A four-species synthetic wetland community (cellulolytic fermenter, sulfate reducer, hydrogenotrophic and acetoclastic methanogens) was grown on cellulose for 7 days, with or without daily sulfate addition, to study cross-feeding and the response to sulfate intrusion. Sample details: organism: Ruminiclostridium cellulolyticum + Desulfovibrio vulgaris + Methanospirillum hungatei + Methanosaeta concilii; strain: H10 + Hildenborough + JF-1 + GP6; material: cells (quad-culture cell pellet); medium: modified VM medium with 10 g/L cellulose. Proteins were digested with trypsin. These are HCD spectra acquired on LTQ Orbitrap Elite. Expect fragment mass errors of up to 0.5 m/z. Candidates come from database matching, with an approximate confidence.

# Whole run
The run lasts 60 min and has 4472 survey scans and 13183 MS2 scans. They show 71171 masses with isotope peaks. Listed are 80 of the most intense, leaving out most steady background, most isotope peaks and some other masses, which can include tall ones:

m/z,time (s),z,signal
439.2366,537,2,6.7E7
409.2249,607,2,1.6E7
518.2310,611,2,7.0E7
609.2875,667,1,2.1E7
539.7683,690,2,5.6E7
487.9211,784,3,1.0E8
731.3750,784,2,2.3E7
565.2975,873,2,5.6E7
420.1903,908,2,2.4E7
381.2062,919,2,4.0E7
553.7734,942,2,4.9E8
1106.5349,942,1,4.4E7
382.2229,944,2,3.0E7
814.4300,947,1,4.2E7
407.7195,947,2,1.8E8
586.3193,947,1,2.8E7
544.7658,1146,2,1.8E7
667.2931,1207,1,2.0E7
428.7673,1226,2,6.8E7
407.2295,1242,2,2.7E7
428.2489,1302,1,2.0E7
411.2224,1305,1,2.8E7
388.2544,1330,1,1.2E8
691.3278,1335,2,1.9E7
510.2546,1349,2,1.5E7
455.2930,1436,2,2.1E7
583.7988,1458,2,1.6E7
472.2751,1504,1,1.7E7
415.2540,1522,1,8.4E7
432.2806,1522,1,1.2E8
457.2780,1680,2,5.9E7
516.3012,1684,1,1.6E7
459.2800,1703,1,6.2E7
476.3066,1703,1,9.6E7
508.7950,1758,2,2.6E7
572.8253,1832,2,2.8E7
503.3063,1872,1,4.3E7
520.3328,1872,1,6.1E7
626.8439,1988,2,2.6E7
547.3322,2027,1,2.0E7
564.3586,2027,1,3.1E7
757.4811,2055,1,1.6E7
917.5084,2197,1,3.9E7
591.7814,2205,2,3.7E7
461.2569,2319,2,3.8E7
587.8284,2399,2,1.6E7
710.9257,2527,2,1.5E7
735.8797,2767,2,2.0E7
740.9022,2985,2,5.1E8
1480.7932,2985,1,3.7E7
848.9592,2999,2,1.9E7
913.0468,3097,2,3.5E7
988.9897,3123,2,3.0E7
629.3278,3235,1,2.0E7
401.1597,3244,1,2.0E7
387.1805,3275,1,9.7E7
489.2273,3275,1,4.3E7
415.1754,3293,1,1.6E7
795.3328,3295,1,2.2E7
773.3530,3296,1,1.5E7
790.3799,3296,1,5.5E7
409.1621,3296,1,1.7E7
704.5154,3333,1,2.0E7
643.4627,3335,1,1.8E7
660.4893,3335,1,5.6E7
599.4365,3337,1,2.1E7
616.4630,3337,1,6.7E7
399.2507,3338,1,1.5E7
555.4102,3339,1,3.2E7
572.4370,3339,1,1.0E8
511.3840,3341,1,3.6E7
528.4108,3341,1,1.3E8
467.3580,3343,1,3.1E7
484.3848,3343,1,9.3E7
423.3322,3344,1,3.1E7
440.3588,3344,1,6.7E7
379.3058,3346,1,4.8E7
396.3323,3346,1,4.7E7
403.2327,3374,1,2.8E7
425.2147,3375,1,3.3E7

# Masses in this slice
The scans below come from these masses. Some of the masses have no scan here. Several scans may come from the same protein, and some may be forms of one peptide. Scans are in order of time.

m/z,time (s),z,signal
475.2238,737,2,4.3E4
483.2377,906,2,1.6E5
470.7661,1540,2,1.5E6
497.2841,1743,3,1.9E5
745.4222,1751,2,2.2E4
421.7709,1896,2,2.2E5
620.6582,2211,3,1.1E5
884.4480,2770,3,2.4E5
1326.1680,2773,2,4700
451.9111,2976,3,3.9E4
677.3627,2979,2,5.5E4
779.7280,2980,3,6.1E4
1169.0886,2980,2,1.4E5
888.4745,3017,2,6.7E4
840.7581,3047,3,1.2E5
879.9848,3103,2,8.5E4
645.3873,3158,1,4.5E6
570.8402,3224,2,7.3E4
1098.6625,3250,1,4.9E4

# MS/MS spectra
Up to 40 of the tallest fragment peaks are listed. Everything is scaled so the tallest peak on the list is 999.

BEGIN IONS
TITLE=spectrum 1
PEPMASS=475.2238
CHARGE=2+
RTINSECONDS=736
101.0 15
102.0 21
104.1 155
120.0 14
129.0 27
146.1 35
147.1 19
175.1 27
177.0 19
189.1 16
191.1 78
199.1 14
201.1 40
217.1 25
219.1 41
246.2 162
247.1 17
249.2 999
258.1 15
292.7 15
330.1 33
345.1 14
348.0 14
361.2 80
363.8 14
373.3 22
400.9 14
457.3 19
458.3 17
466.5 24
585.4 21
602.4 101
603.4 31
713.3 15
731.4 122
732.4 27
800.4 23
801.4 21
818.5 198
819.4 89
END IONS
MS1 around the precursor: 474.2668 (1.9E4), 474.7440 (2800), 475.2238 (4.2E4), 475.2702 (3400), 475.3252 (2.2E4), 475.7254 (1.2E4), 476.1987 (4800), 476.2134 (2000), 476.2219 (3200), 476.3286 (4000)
Best hit: MSEQIDAR (high)
Peak identities:
| m/z | ion |
|---|---|
| 175.1 | y(1) |
| 246.2 | y(2) |
| 361.2 | y(3) |
| 602.4 | y(5) |
| 731.4 | y(6) |
| 818.5 | y(7) |
| 219.1 | b(2) |
| 585.4 | y(5)-NH3 |
| 800.4 | y(7)-H2O |
| 201.1 | b(2)-H2O |
| 330.1 | b(3)-H2O |
| 191.1 | a(2) |
| 466.5 | precursor-H2O++ |
| 603.4 | y(5) isotope |
| 732.4 | y(6) isotope |
| 819.4 | y(7) isotope |

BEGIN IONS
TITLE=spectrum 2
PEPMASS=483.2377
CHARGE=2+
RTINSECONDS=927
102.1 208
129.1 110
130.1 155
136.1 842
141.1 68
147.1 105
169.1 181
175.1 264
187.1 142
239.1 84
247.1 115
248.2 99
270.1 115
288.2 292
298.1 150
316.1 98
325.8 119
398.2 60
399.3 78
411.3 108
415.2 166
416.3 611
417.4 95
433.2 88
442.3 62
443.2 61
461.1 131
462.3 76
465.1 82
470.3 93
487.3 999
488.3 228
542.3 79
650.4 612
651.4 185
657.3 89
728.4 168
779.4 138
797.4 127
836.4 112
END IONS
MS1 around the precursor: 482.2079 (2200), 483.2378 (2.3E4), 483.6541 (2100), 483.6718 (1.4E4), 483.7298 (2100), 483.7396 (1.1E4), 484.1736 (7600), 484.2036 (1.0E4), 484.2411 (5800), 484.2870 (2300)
Best hit: EGEYAQIR (high)
Peak identities:
| m/z | ion |
|---|---|
| 175.1 | y(1) |
| 288.2 | y(2) |
| 416.3 | y(3) |
| 487.3 | y(4) |
| 650.4 | y(5) |
| 325.8 | y(5)++ |
| 779.4 | y(6) |
| 836.4 | y(7) |
| 187.1 | b(2) |
| 316.1 | b(3) |
| 398.2 | y(3)-H2O |
| 399.3 | y(3)-NH3 |
| 470.3 | y(4)-NH3 |
| 169.1 | b(2)-H2O |
| 298.1 | b(3)-H2O |
| 461.1 | b(4)-H2O |
| 102.1 | a(1) |
| 136.1 | imm(Y) |
| 417.4 | y(3) isotope |
| 488.3 | y(4) isotope |
| 651.4 | y(5) isotope |

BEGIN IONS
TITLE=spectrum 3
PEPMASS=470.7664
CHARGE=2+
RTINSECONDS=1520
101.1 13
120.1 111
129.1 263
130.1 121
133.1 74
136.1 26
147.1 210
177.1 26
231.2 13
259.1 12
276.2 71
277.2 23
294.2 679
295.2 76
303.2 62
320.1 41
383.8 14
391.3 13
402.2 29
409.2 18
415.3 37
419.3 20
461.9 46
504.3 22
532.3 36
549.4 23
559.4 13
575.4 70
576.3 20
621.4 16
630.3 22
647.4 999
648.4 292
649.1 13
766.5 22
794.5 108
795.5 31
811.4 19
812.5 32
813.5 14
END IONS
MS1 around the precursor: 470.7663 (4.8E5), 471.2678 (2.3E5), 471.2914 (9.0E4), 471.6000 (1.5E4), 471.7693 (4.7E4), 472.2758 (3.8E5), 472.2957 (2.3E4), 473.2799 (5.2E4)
Best hit: YRVIDFK (high)
Peak identities:
| m/z | ion |
|---|---|
| 147.1 | y(1) |
| 294.2 | y(2) |
| 409.2 | y(3) |
| 320.1 | b(2) |
| 419.3 | b(3) |
| 532.3 | b(4) |
| 647.4 | b(5) |
| 794.5 | b(6) |
| 129.1 | y(1)-H2O |
| 276.2 | y(2)-H2O |
| 303.2 | b(2)-NH3 |
| 402.2 | b(3)-NH3 |
| 630.3 | b(5)-NH3 |
| 766.5 | a(6) |
| 461.9 | precursor-H2O++ |
| 120.1 | imm(F) |
| 648.4 | b(5) isotope |
| 795.5 | b(6) isotope |

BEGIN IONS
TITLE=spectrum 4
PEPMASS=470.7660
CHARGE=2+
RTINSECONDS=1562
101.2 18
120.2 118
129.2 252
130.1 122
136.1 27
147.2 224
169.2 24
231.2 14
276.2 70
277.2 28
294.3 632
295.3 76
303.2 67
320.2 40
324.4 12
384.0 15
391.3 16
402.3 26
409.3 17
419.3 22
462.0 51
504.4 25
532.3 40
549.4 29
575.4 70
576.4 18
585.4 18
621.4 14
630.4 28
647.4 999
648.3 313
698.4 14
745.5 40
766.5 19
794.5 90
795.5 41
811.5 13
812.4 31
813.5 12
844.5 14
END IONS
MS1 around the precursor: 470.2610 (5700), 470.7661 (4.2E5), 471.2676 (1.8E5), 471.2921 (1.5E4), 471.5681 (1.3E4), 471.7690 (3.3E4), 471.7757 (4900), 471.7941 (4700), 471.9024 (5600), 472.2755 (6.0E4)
The same precursor as scan 3. Recurring here: scan 3's b(2), b(3), b(4), b(5), b(6), y(1), y(2) and y(3).
Best hit: YRVIDFK (high)
Peak identities:
| m/z | ion |
|---|---|
| 147.2 | y(1) |
| 294.3 | y(2) |
| 409.3 | y(3) |
| 320.2 | b(2) |
| 419.3 | b(3) |
| 532.3 | b(4) |
| 647.4 | b(5) |
| 794.5 | b(6) |
| 129.2 | y(1)-H2O |
| 276.2 | y(2)-H2O |
| 303.2 | b(2)-NH3 |
| 402.3 | b(3)-NH3 |
| 630.4 | b(5)-NH3 |
| 462.0 | precursor-H2O++ |
| 120.2 | imm(F) |
| 648.3 | b(5) isotope |
| 795.5 | b(6) isotope |

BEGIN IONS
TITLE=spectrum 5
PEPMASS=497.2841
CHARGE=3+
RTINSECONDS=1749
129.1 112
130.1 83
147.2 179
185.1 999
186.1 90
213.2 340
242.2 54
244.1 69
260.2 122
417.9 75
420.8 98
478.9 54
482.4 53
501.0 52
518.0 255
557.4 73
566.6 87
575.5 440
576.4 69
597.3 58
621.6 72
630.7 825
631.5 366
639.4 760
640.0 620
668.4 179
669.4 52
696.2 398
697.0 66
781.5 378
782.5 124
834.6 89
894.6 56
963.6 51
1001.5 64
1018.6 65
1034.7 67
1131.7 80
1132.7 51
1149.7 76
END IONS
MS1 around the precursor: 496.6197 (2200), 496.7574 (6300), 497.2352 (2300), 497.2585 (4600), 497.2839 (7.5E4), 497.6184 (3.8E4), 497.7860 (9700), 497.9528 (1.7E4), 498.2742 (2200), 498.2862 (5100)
Best hit: VIQDAETGRFILK (high)
Peak identities:
| m/z | ion |
|---|---|
| 147.2 | y(1) |
| 260.2 | y(2) |
| 834.6 | y(7) |
| 417.9 | y(7)++ |
| 963.6 | y(8) |
| 482.4 | y(8)++ |
| 1034.7 | y(9) |
| 518.0 | y(9)++ |
| 1149.7 | y(10) |
| 575.5 | y(10)++ |
| 639.4 | y(11)++ |
| 696.2 | y(12)++ |
| 213.2 | b(2) |
| 129.1 | y(1)-H2O |
| 242.2 | y(2)-H2O |
| 1131.7 | y(10)-H2O |
| 566.6 | y(10)-H2O++ |
| 420.8 | y(11)-H2O+++ |
| 185.1 | a(2) |

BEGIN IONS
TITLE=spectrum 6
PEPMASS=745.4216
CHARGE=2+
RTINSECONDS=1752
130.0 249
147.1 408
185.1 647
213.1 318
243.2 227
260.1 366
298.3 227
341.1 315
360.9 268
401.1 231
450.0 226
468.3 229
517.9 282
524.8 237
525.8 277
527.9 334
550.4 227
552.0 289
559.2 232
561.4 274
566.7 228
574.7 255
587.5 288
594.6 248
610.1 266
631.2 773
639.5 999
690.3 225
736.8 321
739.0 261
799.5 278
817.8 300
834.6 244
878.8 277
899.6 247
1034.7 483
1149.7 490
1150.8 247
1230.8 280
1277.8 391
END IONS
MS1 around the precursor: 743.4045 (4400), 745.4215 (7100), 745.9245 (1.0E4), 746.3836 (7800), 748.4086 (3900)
The same neutral mass as scan 5, in a different charge state and at about the same time. The peaks in common include scan 5's b(2), y(1), y(2), y(7), y(9), y(9)++, y(10) and y(11)++.
Best hit: VIQDAETGRFILK (high)
Peak identities:
| m/z | ion |
|---|---|
| 147.1 | y(1) |
| 260.1 | y(2) |
| 834.6 | y(7) |
| 1034.7 | y(9) |
| 517.9 | y(9)++ |
| 1149.7 | y(10) |
| 1277.8 | y(11) |
| 639.5 | y(11)++ |
| 213.1 | b(2) |
| 341.1 | b(3) |
| 1230.8 | b(11) |
| 130.0 | y(1)-NH3 |
| 243.2 | y(2)-NH3 |
| 185.1 | a(2) |
| 736.8 | precursor-H2O++ |
| 1150.8 | y(10) isotope |

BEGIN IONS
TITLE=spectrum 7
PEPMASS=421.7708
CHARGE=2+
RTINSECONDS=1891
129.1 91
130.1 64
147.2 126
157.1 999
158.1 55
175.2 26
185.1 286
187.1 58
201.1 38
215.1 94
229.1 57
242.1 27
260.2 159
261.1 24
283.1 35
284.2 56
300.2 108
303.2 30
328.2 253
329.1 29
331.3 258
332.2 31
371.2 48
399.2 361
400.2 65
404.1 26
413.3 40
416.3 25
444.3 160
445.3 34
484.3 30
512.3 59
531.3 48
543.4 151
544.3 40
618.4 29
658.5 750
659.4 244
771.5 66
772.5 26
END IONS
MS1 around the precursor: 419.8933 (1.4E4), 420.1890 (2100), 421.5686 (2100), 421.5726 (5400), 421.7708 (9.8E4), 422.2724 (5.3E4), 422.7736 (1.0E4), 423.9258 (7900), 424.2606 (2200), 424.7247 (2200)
Best hit: ALDVIALK (high)
Peak identities:
| m/z | ion |
|---|---|
| 147.2 | y(1) |
| 260.2 | y(2) |
| 331.3 | y(3) |
| 444.3 | y(4) |
| 543.4 | y(5) |
| 658.5 | y(6) |
| 771.5 | y(7) |
| 185.1 | b(2) |
| 300.2 | b(3) |
| 399.2 | b(4) |
| 512.3 | b(5) |
| 129.1 | y(1)-H2O |
| 242.1 | y(2)-H2O |
| 157.1 | a(2) |
| 371.2 | a(4) |
| 484.3 | a(5) |
| 400.2 | b(4) isotope |
| 445.3 | y(4) isotope |
| 544.3 | y(5) isotope |
| 659.4 | y(6) isotope |
| 772.5 | y(7) isotope |

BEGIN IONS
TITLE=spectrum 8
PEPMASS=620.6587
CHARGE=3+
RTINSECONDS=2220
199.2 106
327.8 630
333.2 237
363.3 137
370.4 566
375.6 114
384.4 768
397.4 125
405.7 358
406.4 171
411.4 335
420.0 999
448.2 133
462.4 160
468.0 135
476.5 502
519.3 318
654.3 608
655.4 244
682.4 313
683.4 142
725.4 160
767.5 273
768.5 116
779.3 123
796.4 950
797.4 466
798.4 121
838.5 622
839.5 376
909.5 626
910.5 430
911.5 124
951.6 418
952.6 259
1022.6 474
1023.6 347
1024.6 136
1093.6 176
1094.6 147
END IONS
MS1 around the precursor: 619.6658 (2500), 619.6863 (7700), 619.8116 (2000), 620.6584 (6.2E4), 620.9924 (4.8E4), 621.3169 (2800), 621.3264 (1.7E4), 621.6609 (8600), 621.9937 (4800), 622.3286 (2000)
Best hit: PNRTANIALLNYADGEK (high)
Peak identities:
| m/z | ion |
|---|---|
| 333.2 | y(3) |
| 448.2 | y(4) |
| 519.3 | y(5) |
| 682.4 | y(6) |
| 796.4 | y(7) |
| 909.5 | y(8) |
| 1022.6 | y(9) |
| 1093.6 | y(10) |
| 654.3 | b(6) |
| 327.8 | b(6)++ |
| 767.5 | b(7) |
| 384.4 | b(7)++ |
| 838.5 | b(8) |
| 420.0 | b(8)++ |
| 951.6 | b(9) |
| 476.5 | b(9)++ |
| 779.3 | y(7)-NH3 |
| 655.4 | b(6) isotope |
| 683.4 | y(6) isotope |
| 768.5 | b(7) isotope |
| 797.4 | y(7) isotope |
| 839.5 | b(8) isotope |
| 910.5 | y(8) isotope |
| 952.6 | b(9) isotope |
| 1023.6 | y(9) isotope |
| 1094.6 | y(10) isotope |

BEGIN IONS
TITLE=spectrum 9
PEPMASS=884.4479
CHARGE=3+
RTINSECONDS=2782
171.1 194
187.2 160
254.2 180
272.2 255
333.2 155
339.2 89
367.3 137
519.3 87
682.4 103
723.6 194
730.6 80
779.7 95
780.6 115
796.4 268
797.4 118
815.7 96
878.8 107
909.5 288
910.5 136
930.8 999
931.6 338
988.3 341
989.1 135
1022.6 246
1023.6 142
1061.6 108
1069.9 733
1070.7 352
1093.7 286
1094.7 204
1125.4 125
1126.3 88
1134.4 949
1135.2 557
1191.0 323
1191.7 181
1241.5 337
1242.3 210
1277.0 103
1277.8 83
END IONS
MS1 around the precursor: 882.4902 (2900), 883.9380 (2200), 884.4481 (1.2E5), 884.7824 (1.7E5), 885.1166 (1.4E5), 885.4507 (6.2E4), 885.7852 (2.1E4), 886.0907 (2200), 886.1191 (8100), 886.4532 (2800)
Compared with scan 8, this peptide measures about 791.37 Da heavier. The peaks in common include scan 8's y(3), y(5), y(6), y(7), y(8), y(9) and y(10). Moved by the same mass, divided by the ion's charge: that scan's b(6)++ to 723.6 (b(13)++ here), b(8)++ to 815.7 (b(15)++ here).
Best hit: VATIEYDPNRTANIALLNYADGEK (high)
Peak identities:
| m/z | ion |
|---|---|
| 333.2 | y(3) |
| 519.3 | y(5) |
| 682.4 | y(6) |
| 796.4 | y(7) |
| 909.5 | y(8) |
| 1022.6 | y(9) |
| 1093.7 | y(10) |
| 930.8 | y(17)++ |
| 988.3 | y(18)++ |
| 1069.9 | y(19)++ |
| 1134.4 | y(20)++ |
| 1191.0 | y(21)++ |
| 1241.5 | y(22)++ |
| 1277.0 | y(23)++ |
| 171.1 | b(2) |
| 272.2 | b(3) |
| 339.2 | b(6)++ |
| 723.6 | b(13)++ |
| 815.7 | b(15)++ |
| 254.2 | b(3)-H2O |
| 367.3 | b(4)-H2O |
| 878.8 | precursor-H2O+++ |
| 797.4 | y(7) isotope |
| 910.5 | y(8) isotope |
| 1023.6 | y(9) isotope |
| 1094.7 | y(10) isotope |

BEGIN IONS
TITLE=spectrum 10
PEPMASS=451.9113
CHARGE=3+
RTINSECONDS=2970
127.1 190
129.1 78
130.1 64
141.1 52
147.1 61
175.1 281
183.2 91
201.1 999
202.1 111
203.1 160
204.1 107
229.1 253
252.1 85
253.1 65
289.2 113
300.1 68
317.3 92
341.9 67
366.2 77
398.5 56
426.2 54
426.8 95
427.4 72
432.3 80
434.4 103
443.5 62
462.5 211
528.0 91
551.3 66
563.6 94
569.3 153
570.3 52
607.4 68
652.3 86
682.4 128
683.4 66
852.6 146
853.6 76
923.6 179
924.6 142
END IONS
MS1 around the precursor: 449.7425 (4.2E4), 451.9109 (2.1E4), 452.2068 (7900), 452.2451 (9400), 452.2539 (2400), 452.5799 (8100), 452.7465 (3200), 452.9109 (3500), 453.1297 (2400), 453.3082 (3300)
Best hit: DLAMAGLLHDIGK (high)
Peak identities:
| m/z | ion |
|---|---|
| 147.1 | y(1) |
| 204.1 | y(2) |
| 317.3 | y(3) |
| 432.3 | y(4) |
| 569.3 | y(5) |
| 682.4 | y(6) |
| 341.9 | y(6)++ |
| 398.5 | y(7)++ |
| 852.6 | y(8) |
| 426.8 | y(8)++ |
| 923.6 | y(9) |
| 462.5 | y(9)++ |
| 528.0 | y(10)++ |
| 563.6 | y(11)++ |
| 229.1 | b(2) |
| 129.1 | y(1)-H2O |
| 551.3 | y(5)-H2O |
| 201.1 | a(2) |
| 570.3 | y(5) isotope |
| 683.4 | y(6) isotope |
| 853.6 | y(8) isotope |

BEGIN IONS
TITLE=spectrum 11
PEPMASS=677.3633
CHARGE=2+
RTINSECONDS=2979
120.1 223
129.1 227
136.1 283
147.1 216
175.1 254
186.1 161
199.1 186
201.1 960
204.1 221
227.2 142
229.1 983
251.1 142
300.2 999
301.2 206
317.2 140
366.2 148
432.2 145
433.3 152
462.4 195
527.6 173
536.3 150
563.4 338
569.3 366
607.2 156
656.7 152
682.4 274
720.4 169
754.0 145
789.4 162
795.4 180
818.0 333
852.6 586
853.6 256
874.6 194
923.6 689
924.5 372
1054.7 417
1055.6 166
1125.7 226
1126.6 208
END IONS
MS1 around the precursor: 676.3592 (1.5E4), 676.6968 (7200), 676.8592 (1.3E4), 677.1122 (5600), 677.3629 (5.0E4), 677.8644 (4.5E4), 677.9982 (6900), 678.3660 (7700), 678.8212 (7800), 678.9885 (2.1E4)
The same neutral mass as scan 10, in a different charge state and at about the same time. Recurring here: that scan's y(3), y(4), y(5), y(6), y(8), y(9), y(9)++ and y(11)++.
Best hit: DLAMAGLLHDIGK (high)
Peak identities:
| m/z | ion |
|---|---|
| 147.1 | y(1) |
| 204.1 | y(2) |
| 317.2 | y(3) |
| 432.2 | y(4) |
| 569.3 | y(5) |
| 682.4 | y(6) |
| 795.4 | y(7) |
| 852.6 | y(8) |
| 923.6 | y(9) |
| 462.4 | y(9)++ |
| 1054.7 | y(10) |
| 1125.7 | y(11) |
| 563.4 | y(11)++ |
| 229.1 | b(2) |
| 300.2 | b(3) |
| 129.1 | y(1)-H2O |
| 186.1 | y(2)-H2O |
| 201.1 | a(2) |
| 853.6 | y(8) isotope |
| 924.5 | y(9) isotope |
| 1055.6 | y(10) isotope |

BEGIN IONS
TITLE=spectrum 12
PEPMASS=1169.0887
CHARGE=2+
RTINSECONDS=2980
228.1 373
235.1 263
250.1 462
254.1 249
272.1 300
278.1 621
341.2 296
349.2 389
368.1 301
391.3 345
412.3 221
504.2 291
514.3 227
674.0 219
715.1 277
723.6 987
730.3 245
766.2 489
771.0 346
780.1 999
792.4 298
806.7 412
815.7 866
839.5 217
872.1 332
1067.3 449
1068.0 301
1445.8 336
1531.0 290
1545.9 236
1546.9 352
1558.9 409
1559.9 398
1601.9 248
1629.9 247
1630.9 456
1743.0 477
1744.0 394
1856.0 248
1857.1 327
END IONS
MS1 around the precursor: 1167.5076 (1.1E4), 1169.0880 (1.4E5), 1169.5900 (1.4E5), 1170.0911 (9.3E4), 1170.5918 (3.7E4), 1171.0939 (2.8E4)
Against scan 9, the neutral mass is about 314.16 Da lighter. Recurring here: that scan's b(3), b(13)++ and b(15)++. Moved by the same mass: that scan's y(6) to 368.1 (y(3) here).
Best hit: VATIEYDPNRTANIALLNYAD (high)
Peak identities:
| m/z | ion |
|---|---|
| 368.1 | y(3) |
| 1545.9 | y(14) |
| 272.1 | b(3) |
| 514.3 | b(5) |
| 792.4 | b(7) |
| 1445.8 | b(13) |
| 723.6 | b(13)++ |
| 1558.9 | b(14) |
| 780.1 | b(14)++ |
| 1629.9 | b(15) |
| 815.7 | b(15)++ |
| 1743.0 | b(16) |
| 872.1 | b(16)++ |
| 1856.0 | b(17) |
| 1067.3 | b(19)++ |
| 254.1 | b(3)-H2O |
| 1531.0 | a(14) |
| 1601.9 | a(15) |
| 1559.9 | b(14) isotope |
| 1744.0 | b(16) isotope |
| 1857.1 | b(17) isotope |

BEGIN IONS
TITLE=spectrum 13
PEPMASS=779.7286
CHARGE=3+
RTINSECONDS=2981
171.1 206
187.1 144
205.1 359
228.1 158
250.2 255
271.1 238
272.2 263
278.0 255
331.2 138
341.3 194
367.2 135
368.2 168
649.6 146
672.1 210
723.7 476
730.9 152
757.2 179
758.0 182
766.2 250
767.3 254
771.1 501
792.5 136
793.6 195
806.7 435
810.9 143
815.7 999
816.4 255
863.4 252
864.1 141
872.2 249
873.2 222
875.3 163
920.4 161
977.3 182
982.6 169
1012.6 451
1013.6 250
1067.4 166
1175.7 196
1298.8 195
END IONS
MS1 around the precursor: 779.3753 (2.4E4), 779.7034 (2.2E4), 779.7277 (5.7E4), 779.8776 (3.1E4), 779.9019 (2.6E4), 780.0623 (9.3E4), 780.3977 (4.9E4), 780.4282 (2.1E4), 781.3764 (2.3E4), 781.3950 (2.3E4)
The same neutral mass as scan 12, at another charge and at about the same time. Shared peaks include that scan's b(3), b(7), b(13)++, b(15)++, b(16)++, b(19)++ and y(3).
Best hit: VATIEYDPNRTANIALLNYAD (fairly high)
Peak identities:
| m/z | ion |
|---|---|
| 205.1 | y(2) |
| 368.2 | y(3) |
| 171.1 | b(2) |
| 272.2 | b(3) |
| 792.5 | b(7) |
| 723.7 | b(13)++ |
| 815.7 | b(15)++ |
| 872.2 | b(16)++ |
| 1067.4 | b(19)++ |
| 187.1 | y(2)-H2O |
| 367.2 | b(4)-H2O |
| 771.1 | b(14)-H2O++ |
| 806.7 | b(15)-H2O++ |
| 977.3 | y(17)++ or b(18)-NH3++ |

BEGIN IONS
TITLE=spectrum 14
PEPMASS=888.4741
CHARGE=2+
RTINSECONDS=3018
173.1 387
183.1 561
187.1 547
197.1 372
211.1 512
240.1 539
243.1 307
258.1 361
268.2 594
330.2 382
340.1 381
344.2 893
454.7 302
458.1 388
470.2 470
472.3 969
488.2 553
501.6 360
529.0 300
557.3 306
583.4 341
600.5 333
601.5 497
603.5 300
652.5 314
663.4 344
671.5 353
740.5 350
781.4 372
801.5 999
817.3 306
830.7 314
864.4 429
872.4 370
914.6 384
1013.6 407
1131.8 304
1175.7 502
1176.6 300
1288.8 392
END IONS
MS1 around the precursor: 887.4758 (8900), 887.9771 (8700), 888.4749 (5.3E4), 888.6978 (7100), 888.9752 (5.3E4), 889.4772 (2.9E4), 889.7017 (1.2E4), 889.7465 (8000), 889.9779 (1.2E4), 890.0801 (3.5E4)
Best hit: LTASDLNFISIEKPID (high)
Peak identities:
| m/z | ion |
|---|---|
| 344.2 | y(3) |
| 472.3 | y(4) |
| 801.5 | y(7) |
| 914.6 | y(8) |
| 1175.7 | y(10) |
| 1288.8 | y(11) |
| 781.4 | y(14)++ |
| 488.2 | b(5) |
| 197.1 | b(2)-H2O |
| 268.2 | b(3)-H2O |
| 470.2 | b(5)-H2O |
| 583.4 | b(6)-H2O |
| 187.1 | a(2) |
| 258.1 | a(3) |
| 601.5 | y(5) or b(6) |
| 1176.6 | y(10) isotope |

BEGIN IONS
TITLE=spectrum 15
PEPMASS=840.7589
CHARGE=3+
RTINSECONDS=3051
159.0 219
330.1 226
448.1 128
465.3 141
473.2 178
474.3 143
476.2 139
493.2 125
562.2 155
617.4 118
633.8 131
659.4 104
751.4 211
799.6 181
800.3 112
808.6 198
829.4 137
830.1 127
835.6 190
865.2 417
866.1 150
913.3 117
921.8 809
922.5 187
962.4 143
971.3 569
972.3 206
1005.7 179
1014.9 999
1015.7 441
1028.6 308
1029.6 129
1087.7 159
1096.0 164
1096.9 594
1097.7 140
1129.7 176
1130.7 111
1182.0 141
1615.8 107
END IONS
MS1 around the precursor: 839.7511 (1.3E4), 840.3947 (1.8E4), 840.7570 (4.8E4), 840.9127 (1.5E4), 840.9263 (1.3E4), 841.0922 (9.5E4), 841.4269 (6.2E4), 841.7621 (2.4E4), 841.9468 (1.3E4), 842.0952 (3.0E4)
Best hit: TGGNYSVLIDYAHTPDSLEQVLK (high)
Peak identities:
| m/z | ion |
|---|---|
| 1028.6 | y(9) |
| 1129.7 | y(10) |
| 633.8 | y(11)++ |
| 751.4 | y(13)++ |
| 1615.8 | y(14) |
| 808.6 | y(14)++ |
| 865.2 | y(15)++ |
| 921.8 | y(16)++ |
| 971.3 | y(17)++ |
| 1014.9 | y(18)++ |
| 1096.0 | y(19)++ |
| 1182.0 | y(21)++ |
| 159.0 | b(2) |
| 330.1 | b(4) |
| 493.2 | b(5) |
| 1005.7 | y(18)-H2O++ |
| 476.2 | b(5)-NH3 |
| 562.2 | b(6)-H2O |
| 465.3 | a(5) |
| 799.6 | y(14)-H2O++ or y(7)-NH3 |
| 1029.6 | y(9) isotope |
| 1130.7 | y(10) isotope |

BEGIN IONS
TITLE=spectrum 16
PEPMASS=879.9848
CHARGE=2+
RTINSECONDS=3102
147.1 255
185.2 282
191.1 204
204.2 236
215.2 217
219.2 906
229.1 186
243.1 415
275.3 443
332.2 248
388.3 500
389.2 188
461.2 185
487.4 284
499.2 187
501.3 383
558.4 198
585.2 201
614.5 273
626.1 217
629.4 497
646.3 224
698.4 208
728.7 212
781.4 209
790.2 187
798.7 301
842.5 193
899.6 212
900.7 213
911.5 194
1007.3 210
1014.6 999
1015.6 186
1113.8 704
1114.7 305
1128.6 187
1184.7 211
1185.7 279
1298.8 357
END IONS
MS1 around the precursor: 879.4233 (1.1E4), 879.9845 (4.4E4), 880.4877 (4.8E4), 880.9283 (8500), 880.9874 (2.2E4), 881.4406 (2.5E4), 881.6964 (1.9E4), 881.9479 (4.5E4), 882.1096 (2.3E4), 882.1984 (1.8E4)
Best hit: FALENAVDGDIIILAGK (high)
Peak identities:
| m/z | ion |
|---|---|
| 147.1 | y(1) |
| 204.2 | y(2) |
| 275.3 | y(3) |
| 388.3 | y(4) |
| 501.3 | y(5) |
| 614.5 | y(6) |
| 842.5 | y(8) |
| 899.6 | y(9) |
| 1014.6 | y(10) |
| 1113.8 | y(11) |
| 1184.7 | y(12) |
| 1298.8 | y(13) |
| 219.2 | b(2) |
| 332.2 | b(3) |
| 461.2 | b(4) |
| 646.3 | b(6) |
| 558.4 | b(5)-NH3 |
| 629.4 | b(6)-NH3 |
| 1128.6 | b(11)-NH3 |
| 191.1 | a(2) |
| 389.2 | y(4) isotope |
| 1015.6 | y(10) isotope |
| 1114.7 | y(11) isotope |

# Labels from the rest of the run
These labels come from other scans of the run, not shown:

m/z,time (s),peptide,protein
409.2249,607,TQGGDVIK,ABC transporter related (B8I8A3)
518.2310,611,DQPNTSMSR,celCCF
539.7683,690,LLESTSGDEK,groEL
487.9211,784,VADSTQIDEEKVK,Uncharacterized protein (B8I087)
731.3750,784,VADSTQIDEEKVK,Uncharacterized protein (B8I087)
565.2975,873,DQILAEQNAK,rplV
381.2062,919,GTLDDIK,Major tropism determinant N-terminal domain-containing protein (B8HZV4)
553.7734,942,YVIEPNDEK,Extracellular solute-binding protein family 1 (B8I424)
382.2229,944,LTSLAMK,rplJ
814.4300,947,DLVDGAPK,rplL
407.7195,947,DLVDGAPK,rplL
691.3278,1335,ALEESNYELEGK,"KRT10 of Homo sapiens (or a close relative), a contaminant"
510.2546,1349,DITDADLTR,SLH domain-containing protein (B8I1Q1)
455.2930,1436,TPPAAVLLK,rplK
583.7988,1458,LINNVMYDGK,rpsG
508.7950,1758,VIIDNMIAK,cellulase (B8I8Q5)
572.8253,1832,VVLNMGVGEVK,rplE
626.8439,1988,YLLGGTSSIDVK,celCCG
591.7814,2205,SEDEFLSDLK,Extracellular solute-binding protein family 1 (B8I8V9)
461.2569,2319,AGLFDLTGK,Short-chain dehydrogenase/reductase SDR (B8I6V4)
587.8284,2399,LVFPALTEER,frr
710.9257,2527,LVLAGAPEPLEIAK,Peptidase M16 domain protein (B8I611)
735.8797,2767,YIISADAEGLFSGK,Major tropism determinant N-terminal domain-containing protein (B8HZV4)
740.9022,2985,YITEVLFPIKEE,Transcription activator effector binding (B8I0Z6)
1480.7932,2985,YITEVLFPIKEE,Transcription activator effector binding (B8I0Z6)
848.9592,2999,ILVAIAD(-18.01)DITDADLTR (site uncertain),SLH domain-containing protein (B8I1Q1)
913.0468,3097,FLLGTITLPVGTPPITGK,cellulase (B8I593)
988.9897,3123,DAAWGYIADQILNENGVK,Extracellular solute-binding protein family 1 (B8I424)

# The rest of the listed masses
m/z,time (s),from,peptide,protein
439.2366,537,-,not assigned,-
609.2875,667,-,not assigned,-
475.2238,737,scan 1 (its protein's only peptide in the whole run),MSEQIDAR,Uncharacterized protein (B8I242) (rests on one peptide)
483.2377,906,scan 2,EGEYAQIR,rplB
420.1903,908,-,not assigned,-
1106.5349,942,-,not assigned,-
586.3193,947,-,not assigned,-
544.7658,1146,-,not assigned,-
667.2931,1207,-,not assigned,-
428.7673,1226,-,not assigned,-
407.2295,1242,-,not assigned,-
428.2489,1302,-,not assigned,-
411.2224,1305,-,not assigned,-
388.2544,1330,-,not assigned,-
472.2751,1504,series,"probably a PEG-type polymer or detergent, in a series with steps of C2H4O",-
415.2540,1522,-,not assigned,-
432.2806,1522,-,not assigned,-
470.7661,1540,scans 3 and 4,YRVIDFK,rplB
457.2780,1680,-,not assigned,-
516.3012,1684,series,"probably a PEG-type polymer or detergent, in a series with steps of C2H4O",-
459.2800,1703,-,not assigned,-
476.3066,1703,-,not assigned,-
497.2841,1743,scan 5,VIQDAETGRFILK,mnmA
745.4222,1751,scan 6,VIQDAETGRFILK,mnmA
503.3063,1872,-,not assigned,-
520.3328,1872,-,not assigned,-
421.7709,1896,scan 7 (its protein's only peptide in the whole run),ALDVIALK,cellulase (B8I5D7) (rests on one peptide)
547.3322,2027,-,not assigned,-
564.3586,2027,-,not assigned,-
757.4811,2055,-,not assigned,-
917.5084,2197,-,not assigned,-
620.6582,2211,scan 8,PNRTANIALLNYADGEK,rplB
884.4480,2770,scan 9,VATIEYDPNRTANIALLNYADGEK,rplB
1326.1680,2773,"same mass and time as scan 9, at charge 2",VATIEYDPNRTANIALLNYADGEK,rplB
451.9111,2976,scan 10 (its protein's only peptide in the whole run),DLAMAGLLHDIGK,Metal dependent phosphohydrolase (B8I6I7) (rests on one peptide)
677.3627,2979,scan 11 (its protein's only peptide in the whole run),DLAMAGLLHDIGK,Metal dependent phosphohydrolase (B8I6I7) (rests on one peptide)
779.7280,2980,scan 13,VATIEYDPNRTANIALLNYAD,rplB
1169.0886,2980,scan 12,VATIEYDPNRTANIALLNYAD,rplB
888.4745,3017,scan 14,LTASDLNFISIEKPID,mnmA
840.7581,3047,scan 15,TGGNYSVLIDYAHTPDSLEQVLK,murE
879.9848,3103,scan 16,FALENAVDGDIIILAGK,murE
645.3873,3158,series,"probably a PEG-type polymer or detergent, in a series with steps of C2H4O",-
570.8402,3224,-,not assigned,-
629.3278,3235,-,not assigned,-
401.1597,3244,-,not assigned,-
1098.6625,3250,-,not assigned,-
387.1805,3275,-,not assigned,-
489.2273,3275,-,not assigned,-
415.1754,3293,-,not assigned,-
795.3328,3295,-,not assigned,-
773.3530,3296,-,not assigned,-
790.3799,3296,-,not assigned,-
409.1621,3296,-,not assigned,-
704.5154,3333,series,"probably a PEG-type polymer or detergent, in a series with steps of C2H4O",-
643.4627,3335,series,"probably a PEG-type polymer or detergent, in a series with steps of C2H4O",-
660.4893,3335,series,"probably a PEG-type polymer or detergent, in a series with steps of C2H4O",-
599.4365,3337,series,"probably a PEG-type polymer or detergent, in a series with steps of C2H4O",-
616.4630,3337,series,"probably a PEG-type polymer or detergent, in a series with steps of C2H4O",-
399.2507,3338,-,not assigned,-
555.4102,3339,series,"probably a PEG-type polymer or detergent, in a series with steps of C2H4O",-
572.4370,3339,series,"probably a PEG-type polymer or detergent, in a series with steps of C2H4O",-
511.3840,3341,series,"probably a PEG-type polymer or detergent, in a series with steps of C2H4O",-
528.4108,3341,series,"probably a PEG-type polymer or detergent, in a series with steps of C2H4O",-
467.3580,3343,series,"probably a PEG-type polymer or detergent, in a series with steps of C2H4O",-
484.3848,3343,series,"probably a PEG-type polymer or detergent, in a series with steps of C2H4O",-
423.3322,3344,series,"probably a PEG-type polymer or detergent, in a series with steps of C2H4O",-
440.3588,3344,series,"probably a PEG-type polymer or detergent, in a series with steps of C2H4O",-
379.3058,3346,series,"probably a PEG-type polymer or detergent, in a series with steps of C2H4O",-
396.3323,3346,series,"probably a PEG-type polymer or detergent, in a series with steps of C2H4O",-
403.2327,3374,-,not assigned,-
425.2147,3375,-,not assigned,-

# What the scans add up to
- Scans 2, 3, 4, 8, 9, 12 and 13: 5 peptides of Large ribosomal subunit protein uL2 (rplB, B8I7Y2). These scans cover residues 62-68, 78-101 and 168-175 of its 277 residues.
- Scans 5, 6 and 14: 2 peptides of tRNA-specific 2-thiouridylase MnmA (mnmA, B8I3D5). These scans cover residues 134-146 and 285-300 of its 359 residues.
- Scans 15 and 16: 2 peptides of UDP-N-acetylmuramoyl-L-alanyl-D-glutamate--2,6-diaminopimelate ligase (murE, B8I6G9). These scans cover residues 336-358 and 439-455 of its 486 residues.